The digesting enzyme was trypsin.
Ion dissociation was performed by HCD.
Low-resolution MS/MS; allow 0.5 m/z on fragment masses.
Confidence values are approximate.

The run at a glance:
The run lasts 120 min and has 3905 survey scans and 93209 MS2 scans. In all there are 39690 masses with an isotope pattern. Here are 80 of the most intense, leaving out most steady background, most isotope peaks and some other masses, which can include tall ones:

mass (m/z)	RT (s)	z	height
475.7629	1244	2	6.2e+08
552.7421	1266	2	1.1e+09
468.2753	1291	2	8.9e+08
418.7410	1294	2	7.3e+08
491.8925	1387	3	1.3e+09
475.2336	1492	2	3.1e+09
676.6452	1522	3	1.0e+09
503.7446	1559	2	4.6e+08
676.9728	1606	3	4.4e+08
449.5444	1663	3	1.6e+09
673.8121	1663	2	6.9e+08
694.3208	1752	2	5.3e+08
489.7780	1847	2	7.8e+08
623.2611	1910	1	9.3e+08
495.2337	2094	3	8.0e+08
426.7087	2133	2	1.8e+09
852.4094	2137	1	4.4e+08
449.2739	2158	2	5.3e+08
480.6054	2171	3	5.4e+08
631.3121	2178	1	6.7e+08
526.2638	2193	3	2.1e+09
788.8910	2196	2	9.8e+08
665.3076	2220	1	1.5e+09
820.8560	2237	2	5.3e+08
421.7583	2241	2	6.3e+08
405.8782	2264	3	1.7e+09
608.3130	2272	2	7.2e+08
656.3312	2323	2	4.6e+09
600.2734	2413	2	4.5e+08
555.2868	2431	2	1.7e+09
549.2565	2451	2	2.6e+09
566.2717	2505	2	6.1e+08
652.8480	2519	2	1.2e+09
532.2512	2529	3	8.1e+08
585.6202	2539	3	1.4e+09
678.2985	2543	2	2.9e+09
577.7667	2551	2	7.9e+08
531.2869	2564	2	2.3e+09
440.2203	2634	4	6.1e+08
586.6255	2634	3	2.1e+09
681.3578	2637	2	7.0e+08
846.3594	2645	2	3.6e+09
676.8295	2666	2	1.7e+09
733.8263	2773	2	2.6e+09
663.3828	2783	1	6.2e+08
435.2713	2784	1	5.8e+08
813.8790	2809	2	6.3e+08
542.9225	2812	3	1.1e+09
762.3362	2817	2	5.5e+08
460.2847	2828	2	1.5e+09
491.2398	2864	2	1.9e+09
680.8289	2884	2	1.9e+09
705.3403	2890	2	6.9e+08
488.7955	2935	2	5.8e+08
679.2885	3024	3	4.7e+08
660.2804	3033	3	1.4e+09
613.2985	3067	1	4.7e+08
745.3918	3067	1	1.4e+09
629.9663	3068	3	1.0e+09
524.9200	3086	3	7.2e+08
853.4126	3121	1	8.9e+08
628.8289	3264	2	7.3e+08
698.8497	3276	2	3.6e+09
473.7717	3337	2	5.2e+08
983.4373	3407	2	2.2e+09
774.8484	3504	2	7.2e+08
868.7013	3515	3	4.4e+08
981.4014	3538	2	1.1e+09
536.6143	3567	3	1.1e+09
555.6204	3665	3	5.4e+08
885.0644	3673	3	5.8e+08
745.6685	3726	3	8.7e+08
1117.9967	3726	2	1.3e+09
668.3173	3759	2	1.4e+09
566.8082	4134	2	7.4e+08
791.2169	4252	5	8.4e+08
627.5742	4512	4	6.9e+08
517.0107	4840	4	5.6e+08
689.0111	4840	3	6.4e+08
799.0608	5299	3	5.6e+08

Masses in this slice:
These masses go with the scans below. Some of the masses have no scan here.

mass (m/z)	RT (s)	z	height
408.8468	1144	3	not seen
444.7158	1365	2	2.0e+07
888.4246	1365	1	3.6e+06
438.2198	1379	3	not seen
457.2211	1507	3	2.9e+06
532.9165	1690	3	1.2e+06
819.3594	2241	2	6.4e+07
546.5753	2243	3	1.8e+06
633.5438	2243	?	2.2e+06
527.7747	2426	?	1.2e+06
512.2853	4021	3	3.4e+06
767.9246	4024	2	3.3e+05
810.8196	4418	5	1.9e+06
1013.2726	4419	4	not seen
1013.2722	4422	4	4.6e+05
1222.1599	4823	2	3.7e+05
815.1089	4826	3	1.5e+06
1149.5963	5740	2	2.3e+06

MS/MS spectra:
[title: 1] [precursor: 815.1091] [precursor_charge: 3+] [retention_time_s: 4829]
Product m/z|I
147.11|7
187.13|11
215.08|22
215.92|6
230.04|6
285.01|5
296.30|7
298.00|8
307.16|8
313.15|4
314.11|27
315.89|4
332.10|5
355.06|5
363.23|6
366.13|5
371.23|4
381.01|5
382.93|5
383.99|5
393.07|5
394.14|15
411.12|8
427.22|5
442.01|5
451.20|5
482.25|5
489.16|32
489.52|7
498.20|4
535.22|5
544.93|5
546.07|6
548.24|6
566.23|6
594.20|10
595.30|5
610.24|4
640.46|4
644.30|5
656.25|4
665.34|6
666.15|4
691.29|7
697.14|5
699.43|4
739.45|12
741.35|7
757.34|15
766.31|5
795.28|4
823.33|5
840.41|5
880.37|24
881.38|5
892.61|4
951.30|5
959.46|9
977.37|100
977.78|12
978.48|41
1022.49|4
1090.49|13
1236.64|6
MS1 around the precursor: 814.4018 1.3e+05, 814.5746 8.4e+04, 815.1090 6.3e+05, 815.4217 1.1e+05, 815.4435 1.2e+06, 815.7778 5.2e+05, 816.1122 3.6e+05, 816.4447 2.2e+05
Sequences that fit:
1. DVVLTQTPLSLSVIPGGTASISC(cam)K [near certain]
Peaks accounted for:
147.11: y1
307.16: y2
394.14: y3
594.20: y5
665.34: y6
766.31: y7
823.33: y8
880.37: y9
977.37: y10
1090.49: y11
215.08: b2
314.11: b3
427.22: b4
656.25: b6
757.34: b7
959.46: y10-H2O
1236.64: b12-H2O
187.13: a2
489.16: y10 2+ or y4-H2O
881.38: y9 13C

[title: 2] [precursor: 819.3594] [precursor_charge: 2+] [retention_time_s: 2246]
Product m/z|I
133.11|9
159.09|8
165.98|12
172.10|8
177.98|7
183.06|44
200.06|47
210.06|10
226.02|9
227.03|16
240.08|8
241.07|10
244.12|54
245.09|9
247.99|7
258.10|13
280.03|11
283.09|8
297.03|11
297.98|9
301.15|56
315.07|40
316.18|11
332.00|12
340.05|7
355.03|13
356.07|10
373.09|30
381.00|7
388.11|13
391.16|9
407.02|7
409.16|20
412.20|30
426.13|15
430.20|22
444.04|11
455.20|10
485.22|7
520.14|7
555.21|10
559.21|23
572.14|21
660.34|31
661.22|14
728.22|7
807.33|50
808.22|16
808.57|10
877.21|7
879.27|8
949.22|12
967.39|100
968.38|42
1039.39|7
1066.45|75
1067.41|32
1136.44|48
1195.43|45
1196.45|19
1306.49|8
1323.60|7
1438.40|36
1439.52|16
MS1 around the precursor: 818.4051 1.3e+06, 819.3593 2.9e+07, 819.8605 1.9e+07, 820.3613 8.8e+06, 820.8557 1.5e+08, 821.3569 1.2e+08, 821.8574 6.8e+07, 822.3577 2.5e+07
Sequences that fit:
1. AQDQEVC(cam)FTEEGPK [near certain]
Peaks accounted for:
244.12: y2
301.15: y3
430.20: y4
559.21: y5
660.34: y6
807.33: y7
967.39: y8
1066.45: y9
1195.43: y10
1323.60: y11
1438.40: y12
200.06: b2
315.07: b3
572.14: b5
226.02: y2-H2O
227.03: y2-NH3
283.09: y3-H2O
412.20: y4-H2O
1306.49: y11-NH3
183.06: b2-NH3
297.03: b3-H2O
426.13: b4-NH3
555.21: b5-NH3
172.10: a2
661.22: y6 13C
808.22: y7 13C
968.38: y8 13C
1067.41: y9 13C
1196.45: y10 13C
1439.52: y12 13C

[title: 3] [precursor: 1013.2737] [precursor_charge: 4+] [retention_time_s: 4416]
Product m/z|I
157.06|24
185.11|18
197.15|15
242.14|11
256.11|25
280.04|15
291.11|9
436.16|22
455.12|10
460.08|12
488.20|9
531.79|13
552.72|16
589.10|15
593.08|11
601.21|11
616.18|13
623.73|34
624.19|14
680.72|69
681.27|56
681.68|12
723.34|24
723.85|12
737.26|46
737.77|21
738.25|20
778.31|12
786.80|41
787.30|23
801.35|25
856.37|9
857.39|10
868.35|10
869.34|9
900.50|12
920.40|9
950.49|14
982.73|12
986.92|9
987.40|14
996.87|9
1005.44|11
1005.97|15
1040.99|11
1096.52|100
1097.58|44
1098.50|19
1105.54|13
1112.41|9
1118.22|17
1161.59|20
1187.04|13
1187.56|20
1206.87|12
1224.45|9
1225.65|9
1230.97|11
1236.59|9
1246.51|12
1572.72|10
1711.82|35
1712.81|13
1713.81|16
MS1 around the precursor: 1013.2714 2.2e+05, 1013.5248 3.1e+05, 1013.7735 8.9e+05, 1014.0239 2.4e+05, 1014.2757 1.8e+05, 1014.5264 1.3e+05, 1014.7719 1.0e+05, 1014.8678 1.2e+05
Sequences that fit:
1. AIAAHEADAVM(cam)VDGGLVYEAGLKPYNLKPVVAEFYGSK [long shot]
2. AIAAHEADAVMVD(cam)GGLVYEAGLKPYNLKPVVAEFYGSK [long shot]
The peaks do not settle the modification site.
Peaks accounted for (top candidate):
291.11: y3
601.21: y5
801.35: y7
900.50: y8
1096.52: y10
1711.82: y15
856.37: y15 2+
1005.44: y18 2+
1105.54: y20 2+
737.26: y20 3+
1187.56: y21 2+
185.11: b2
256.11: b3
436.16: y4-H2O
157.06: a2
1236.59: b12 or y22 2+
1097.58: y10 13C
1712.81: y15 13C

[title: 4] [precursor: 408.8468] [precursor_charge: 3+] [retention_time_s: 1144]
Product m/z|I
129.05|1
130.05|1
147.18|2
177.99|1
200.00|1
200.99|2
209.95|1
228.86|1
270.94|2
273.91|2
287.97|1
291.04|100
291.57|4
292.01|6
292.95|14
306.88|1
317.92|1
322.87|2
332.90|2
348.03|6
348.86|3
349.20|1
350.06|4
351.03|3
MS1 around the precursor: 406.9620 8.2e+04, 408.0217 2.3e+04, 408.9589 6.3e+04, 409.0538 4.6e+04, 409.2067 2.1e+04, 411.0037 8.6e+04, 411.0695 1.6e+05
Sequences that fit: no peptide assigned

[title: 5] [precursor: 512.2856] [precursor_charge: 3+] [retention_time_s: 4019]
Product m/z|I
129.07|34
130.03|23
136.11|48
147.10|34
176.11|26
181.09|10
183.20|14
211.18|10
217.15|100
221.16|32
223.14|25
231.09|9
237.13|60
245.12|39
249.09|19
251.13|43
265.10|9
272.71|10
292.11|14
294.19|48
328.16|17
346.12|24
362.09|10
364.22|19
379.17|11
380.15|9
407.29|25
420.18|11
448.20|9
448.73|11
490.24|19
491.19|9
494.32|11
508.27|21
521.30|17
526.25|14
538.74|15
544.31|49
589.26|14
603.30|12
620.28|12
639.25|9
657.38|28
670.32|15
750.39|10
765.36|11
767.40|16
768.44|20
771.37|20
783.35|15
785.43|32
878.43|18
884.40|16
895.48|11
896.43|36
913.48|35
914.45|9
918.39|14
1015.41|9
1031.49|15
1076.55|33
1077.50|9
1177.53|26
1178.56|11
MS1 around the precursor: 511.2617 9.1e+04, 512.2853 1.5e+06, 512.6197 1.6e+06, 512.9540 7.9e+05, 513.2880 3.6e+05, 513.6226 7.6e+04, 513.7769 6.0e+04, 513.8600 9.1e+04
Sequences that fit:
1. IPFTYQQLHIFK [near certain]
Peaks accounted for:
147.10: y1
294.19: y2
407.29: y3
544.31: y4
272.71: y4 2+
657.38: y5
785.43: y6
913.48: y7
1076.55: y8
538.74: y8 2+
1177.53: y9
589.26: y9 2+
211.18: b2
750.39: b6
878.43: b7
129.07: y1-H2O
526.25: y4-H2O
768.44: y6-NH3
183.20: a2
136.11: Imm-Y
914.45: y7 13C
1077.50: y8 13C
1178.56: y9 13C

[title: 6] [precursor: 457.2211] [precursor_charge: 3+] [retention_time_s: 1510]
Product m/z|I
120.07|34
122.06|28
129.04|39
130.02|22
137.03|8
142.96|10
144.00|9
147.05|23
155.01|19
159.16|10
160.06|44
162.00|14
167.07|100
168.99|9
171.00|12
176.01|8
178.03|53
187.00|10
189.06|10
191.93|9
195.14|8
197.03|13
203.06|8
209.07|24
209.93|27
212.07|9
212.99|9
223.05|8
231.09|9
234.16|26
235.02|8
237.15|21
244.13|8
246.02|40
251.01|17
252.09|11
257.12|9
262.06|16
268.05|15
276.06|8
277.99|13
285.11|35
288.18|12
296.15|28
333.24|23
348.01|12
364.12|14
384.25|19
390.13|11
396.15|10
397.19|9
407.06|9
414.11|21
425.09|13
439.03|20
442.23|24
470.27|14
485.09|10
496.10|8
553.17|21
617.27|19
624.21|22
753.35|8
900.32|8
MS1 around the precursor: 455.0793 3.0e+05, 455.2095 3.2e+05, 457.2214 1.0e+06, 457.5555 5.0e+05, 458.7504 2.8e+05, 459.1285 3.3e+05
Sequences that fit:
1. H(cam)TEQAEFHVSK [toss-up]
2. (cam)-HTEQAEFHVSK [long shot]
The peaks do not settle the modification site.
Peaks accounted for (top candidate):
147.05: y1
234.16: y2
333.24: y3
470.27: y4
617.27: y5
296.15: b2
425.09: b3
553.17: b4
624.21: b5
753.35: b6
900.32: b7
129.04: y1-H2O
167.07: a1
268.05: a2
120.07: Imm-F

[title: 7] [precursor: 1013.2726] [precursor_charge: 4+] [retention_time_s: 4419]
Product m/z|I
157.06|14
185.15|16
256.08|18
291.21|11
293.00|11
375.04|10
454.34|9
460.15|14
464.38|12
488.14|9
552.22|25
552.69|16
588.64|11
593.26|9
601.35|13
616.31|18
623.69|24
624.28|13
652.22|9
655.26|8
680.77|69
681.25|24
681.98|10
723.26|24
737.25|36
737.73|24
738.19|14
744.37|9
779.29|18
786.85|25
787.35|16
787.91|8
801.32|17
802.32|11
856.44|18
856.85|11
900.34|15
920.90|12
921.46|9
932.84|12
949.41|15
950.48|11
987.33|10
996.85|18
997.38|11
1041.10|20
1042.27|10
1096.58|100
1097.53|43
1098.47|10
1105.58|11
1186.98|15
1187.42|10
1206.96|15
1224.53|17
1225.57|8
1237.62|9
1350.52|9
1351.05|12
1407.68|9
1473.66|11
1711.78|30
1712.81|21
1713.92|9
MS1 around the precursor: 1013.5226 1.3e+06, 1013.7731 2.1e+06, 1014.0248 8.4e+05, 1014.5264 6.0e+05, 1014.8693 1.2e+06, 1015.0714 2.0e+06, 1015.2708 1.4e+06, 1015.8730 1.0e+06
Sequences that fit:
1. AIAAHEADAVM(cam)VDGGLVYEAGLKPYNLKPVVAEFYGSK [likely]
Peaks accounted for:
291.21: y3
601.35: y5
801.32: y7
900.34: y8
1096.58: y10
1224.53: y11
1711.78: y15
1041.10: y19 2+
1105.58: y20 2+
737.25: y20 3+
1186.98: y21 2+
1350.52: y25 2+
1407.68: y26 2+
185.15: b2
256.08: b3
593.26: b6
779.29: b8
949.41: b10
157.06: a2
856.44: y15 2+ or y23-H2O 3+
920.90: b18 2+ or y16 2+
802.32: y7 13C
950.48: b10 13C
1097.53: y10 13C
1225.57: y11 13C
1712.81: y15 13C

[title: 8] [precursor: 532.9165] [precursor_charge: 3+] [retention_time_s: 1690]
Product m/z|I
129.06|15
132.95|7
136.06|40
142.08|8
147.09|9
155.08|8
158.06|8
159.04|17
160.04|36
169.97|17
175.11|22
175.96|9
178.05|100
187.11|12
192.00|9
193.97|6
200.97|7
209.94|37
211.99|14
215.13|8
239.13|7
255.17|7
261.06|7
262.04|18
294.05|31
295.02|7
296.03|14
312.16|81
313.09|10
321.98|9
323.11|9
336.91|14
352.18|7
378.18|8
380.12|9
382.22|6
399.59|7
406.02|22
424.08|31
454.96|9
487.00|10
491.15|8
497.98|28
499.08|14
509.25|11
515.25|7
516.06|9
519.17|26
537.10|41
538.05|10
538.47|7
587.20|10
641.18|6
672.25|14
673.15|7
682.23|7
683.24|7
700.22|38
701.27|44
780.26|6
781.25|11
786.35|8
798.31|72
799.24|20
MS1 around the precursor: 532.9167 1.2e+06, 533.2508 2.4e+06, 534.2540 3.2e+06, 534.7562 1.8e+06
Sequences that fit:
1. GAH(cam)TLYVPNC(cam)DHR [likely]
2. (cam)-GAHTLYVPNC(cam)DHR [long shot]
The peaks do not settle the modification site.
Peaks accounted for (top candidate):
175.11: y1
312.16: y2
587.20: y4
701.27: y5
798.31: y6
399.59: y6 2+
129.06: b2
424.08: b4
700.22: b6
158.06: y1-NH3
683.24: y5-H2O
780.26: y6-H2O
519.17: b5-H2O
509.25: a5
136.06: Imm-Y
799.24: y6 13C

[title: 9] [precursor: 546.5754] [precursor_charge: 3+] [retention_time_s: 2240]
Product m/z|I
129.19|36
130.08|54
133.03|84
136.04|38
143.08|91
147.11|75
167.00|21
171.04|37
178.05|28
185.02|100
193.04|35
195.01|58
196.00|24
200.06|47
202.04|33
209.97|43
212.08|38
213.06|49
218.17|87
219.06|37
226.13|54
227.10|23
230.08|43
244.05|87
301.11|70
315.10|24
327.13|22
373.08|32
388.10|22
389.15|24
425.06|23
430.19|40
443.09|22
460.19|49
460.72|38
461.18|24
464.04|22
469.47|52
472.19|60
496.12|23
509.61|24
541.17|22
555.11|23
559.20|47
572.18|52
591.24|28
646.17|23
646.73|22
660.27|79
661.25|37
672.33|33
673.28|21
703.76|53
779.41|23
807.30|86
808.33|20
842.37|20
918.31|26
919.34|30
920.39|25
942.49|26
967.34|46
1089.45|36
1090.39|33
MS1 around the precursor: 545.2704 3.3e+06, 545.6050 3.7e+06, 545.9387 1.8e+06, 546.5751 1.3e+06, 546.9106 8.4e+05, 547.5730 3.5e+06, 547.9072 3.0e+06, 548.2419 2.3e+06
The same neutral mass as scan 2, at another charge and at about the same time. The peaks in common include scan 2's b5, y2, y3, y4, y5, y6, y7 and y8.
Sequences that fit:
1. AQDQEVC(cam)FTEEGPK [near certain]
Peaks accounted for:
147.11: y1
244.05: y2
301.11: y3
430.19: y4
559.20: y5
660.27: y6
807.30: y7
967.34: y8
200.06: b2
315.10: b3
443.09: b4
572.18: b5
226.13: y2-H2O
425.06: b4-H2O
555.11: b5-NH3
661.25: y6 13C
808.33: y7 13C

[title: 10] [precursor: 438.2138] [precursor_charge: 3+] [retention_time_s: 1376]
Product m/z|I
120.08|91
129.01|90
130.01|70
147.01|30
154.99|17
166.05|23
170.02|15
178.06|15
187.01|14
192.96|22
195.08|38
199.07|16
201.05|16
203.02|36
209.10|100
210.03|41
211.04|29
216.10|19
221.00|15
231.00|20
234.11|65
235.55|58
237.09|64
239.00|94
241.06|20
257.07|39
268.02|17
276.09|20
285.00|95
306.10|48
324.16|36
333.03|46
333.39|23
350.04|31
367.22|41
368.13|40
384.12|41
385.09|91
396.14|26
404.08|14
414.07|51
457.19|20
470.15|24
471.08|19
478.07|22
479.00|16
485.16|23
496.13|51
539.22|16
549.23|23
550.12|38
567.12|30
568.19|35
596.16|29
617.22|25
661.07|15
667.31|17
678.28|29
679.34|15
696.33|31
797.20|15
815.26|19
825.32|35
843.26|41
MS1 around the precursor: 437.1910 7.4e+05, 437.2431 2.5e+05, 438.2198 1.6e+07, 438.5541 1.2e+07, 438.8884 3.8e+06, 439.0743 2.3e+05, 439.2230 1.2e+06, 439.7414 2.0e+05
Sequences that fit:
1. HTEQAEFHVSK [near certain]
Peaks accounted for:
147.01: y1
234.11: y2
333.03: y3
470.15: y4
617.22: y5
239.00: b2
496.13: b4
567.12: b5
843.26: b7
129.01: y1-H2O
216.10: y2-H2O
221.00: b2-H2O
350.04: b3-H2O
478.07: b4-H2O
120.08: Imm-F

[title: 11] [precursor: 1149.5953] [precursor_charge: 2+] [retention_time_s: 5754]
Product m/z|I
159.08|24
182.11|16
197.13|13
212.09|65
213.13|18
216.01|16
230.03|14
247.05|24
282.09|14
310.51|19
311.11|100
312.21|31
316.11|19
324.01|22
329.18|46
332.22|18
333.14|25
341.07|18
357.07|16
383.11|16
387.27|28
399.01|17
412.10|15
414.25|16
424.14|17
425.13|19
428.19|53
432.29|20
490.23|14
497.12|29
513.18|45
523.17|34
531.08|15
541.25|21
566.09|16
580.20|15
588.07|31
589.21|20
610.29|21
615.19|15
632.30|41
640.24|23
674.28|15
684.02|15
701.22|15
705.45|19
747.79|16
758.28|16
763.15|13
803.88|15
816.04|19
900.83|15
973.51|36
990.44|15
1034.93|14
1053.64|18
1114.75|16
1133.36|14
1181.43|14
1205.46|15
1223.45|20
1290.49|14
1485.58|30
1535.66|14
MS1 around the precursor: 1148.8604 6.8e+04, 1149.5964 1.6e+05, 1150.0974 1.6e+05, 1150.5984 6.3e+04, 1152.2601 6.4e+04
Sequences that fit:
1. (carb)-ATLVC(cam)LISDFYPGSVTVVWK [toss-up]
Peaks accounted for:
333.14: y2
432.29: y3
632.30: y5
216.01: b2
329.18: b3
428.19: b4
588.07: b5
701.22: b6
316.11: y2-NH3
414.25: y3-H2O
513.18: y4-H2O
311.11: b3-H2O
159.08: Imm-W

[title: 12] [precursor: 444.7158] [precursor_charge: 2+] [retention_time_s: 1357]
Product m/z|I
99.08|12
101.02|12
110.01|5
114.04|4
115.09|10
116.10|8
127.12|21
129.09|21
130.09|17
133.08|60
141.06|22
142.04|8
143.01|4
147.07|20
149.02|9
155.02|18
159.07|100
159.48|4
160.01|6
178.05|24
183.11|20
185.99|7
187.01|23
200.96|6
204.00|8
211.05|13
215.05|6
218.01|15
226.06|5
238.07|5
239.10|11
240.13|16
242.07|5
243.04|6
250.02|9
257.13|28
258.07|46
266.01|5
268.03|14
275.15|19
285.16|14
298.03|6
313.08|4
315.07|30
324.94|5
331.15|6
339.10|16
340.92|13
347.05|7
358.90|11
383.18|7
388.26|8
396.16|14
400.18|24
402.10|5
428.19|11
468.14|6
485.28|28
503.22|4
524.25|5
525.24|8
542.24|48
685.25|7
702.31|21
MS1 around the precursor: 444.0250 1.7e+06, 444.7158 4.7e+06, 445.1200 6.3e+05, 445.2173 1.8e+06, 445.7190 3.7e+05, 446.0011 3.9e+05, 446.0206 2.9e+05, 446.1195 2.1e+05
Sequences that fit:
1. DAC(cam)GPLQK [very likely]
Peaks accounted for:
147.07: y1
275.15: y2
388.26: y3
485.28: y4
542.24: y5
702.31: y6
187.01: b2
347.05: b3
129.09: y1-H2O
257.13: y2-H2O
258.07: y2-NH3
524.25: y5-H2O
525.24: y5-NH3
685.25: y6-NH3
159.07: a2

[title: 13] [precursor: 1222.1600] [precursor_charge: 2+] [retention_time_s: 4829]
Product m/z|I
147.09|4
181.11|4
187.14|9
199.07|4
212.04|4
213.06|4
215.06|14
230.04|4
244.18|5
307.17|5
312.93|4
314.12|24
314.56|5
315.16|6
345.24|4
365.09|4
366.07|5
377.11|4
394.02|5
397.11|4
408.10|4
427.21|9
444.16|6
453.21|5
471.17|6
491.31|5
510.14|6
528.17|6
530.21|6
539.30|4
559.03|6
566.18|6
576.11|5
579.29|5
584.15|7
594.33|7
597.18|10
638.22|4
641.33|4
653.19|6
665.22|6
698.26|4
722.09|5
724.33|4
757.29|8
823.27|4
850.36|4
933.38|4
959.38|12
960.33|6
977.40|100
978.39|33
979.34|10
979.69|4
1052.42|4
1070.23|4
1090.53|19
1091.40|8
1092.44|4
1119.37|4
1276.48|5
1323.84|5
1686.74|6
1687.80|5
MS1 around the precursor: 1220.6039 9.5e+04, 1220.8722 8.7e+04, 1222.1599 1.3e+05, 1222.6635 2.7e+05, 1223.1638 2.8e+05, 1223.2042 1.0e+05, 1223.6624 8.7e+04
The same neutral mass as scan 1, in a different charge state and at about the same time. The peaks in common include that scan's y1, y2, y3, y5, y6, y8, y10 and y11.
Sequences that fit:
1. DVVLTQTPLSLSVIPGGTASISC(cam)K [near certain]
Peaks accounted for:
147.09: y1
307.17: y2
394.02: y3
594.33: y5
665.22: y6
823.27: y8
977.40: y10
1090.53: y11
215.06: b2
314.12: b3
427.21: b4
528.17: b5
757.29: b7
377.11: y3-NH3
959.38: y10-H2O
510.14: b5-H2O
638.22: b6-H2O
187.14: a2
978.39: y10 13C
1091.40: y11 13C

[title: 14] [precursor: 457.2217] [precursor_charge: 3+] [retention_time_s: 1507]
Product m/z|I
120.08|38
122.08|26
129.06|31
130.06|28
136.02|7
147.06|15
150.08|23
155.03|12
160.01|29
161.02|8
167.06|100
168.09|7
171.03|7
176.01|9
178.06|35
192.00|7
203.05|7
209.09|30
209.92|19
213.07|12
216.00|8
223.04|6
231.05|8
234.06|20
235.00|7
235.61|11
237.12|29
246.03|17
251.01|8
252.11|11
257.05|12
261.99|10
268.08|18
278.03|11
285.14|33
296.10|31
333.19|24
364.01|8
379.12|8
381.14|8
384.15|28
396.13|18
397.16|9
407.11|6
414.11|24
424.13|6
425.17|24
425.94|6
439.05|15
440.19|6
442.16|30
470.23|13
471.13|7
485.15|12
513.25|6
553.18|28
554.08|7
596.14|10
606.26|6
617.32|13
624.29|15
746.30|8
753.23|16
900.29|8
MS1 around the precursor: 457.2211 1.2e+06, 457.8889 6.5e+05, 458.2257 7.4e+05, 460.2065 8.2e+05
Sequences that fit:
1. H(cam)TEQAEFHVSK [toss-up]
2. (cam)-HTEQAEFHVSK [long shot]
The peaks do not settle the modification site.
Peaks accounted for (top candidate):
147.06: y1
234.06: y2
333.19: y3
470.23: y4
235.61: y4 2+
617.32: y5
746.30: y6
296.10: b2
425.17: b3
213.07: b3 2+
553.18: b4
624.29: b5
753.23: b6
900.29: b7
129.06: y1-H2O
278.03: b2-H2O
407.11: b3-H2O
606.26: b5-H2O
167.06: a1
268.08: a2
442.16: b7-H2O 2+ or b7-NH3 2+
120.08: Imm-F
554.08: b4 13C

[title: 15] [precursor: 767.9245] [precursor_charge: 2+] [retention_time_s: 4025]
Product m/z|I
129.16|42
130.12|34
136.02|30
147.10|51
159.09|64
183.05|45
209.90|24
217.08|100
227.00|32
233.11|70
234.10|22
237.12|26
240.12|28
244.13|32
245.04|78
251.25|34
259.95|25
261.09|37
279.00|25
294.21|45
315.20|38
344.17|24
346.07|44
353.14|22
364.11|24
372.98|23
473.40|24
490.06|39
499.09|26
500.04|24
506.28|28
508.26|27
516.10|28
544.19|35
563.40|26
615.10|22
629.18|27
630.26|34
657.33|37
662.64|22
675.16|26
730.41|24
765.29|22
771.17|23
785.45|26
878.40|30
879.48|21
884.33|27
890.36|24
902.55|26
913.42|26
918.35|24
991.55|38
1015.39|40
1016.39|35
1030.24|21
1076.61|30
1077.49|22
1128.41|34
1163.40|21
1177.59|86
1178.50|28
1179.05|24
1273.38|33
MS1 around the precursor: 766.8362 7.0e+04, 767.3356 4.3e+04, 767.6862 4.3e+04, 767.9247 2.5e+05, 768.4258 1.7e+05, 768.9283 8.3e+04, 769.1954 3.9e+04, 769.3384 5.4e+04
Same neutral mass as scan 5, at another charge and at about the same time. Recurring here: scan 5's y1, y2, y4, y5, y6, y7, y8 and y9.
Sequences that fit:
1. IPFTYQQLHIFK [near certain]
Peaks accounted for:
147.10: y1
294.21: y2
544.19: y4
657.33: y5
785.45: y6
913.42: y7
1076.61: y8
1177.59: y9
878.40: b7
991.55: b8
1128.41: b9
129.16: y1-H2O
183.05: a2
136.02: Imm-Y
879.48: b7 13C
1077.49: y8 13C
1178.50: y9 13C

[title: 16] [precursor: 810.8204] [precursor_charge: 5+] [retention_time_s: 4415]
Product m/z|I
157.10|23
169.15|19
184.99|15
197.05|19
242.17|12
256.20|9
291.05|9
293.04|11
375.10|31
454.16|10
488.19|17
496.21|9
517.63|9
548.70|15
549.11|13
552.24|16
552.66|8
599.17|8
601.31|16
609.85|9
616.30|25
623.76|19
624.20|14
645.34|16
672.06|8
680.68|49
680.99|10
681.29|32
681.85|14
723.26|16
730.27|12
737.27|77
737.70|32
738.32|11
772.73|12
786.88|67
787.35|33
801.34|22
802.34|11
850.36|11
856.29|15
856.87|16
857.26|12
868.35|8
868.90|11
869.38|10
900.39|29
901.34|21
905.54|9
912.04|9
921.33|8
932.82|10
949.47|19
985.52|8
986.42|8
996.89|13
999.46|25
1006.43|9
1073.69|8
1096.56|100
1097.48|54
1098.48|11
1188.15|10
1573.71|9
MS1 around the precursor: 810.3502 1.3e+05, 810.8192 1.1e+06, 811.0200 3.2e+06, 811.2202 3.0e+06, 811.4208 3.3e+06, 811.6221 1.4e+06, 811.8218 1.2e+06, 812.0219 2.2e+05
Sequences that fit:
1. AIAAHEADAVM(cam)VDGGLVYEAGLKPYNLKPVVAEFYGSK [long shot]
Peaks accounted for:
291.05: y3
454.16: y4
601.31: y5
730.27: y6
801.34: y7
900.39: y8
999.46: y9
1096.56: y10
548.70: y10 2+
737.70: y20 3+
184.99: b2
256.20: b3
850.36: b9
949.47: b10
157.10: a2
802.34: y7 13C
901.34: y8 13C
1097.48: y10 13C

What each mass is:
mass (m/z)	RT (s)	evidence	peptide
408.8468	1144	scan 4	unassigned
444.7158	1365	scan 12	DAC(cam)GPLQK
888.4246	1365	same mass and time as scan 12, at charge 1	DAC(cam)GPLQK
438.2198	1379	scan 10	HTEQAEFHVSK
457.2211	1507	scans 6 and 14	H(cam)TEQAEFHVSK (only a guess)
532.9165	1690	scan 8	GAH(cam)TLYVPNC(cam)DHR (site uncertain)
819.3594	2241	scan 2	AQDQEVC(cam)FTEEGPK
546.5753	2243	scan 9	AQDQEVC(cam)FTEEGPK
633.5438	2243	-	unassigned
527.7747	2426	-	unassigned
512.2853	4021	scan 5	IPFTYQQLHIFK
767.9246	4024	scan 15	IPFTYQQLHIFK
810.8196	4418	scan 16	AIAAHEADAVM(cam)VDGGLVYEAGLKPYNLKPVVAEFYGSK (only a guess)
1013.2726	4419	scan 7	AIAAHEADAVM(cam)VDGGLVYEAGLKPYNLKPVVAEFYGSK (uncertain)
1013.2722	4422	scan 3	AIAAHEADAVM(cam)VDGGLVYEAGLKPYNLKPVVAEFYGSK (only a guess)
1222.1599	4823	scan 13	DVVLTQTPLSLSVIPGGTASISC(cam)K
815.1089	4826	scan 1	DVVLTQTPLSLSVIPGGTASISC(cam)K
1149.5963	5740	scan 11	(carb)-ATLVC(cam)LISDFYPGSVTVVWK (only a guess)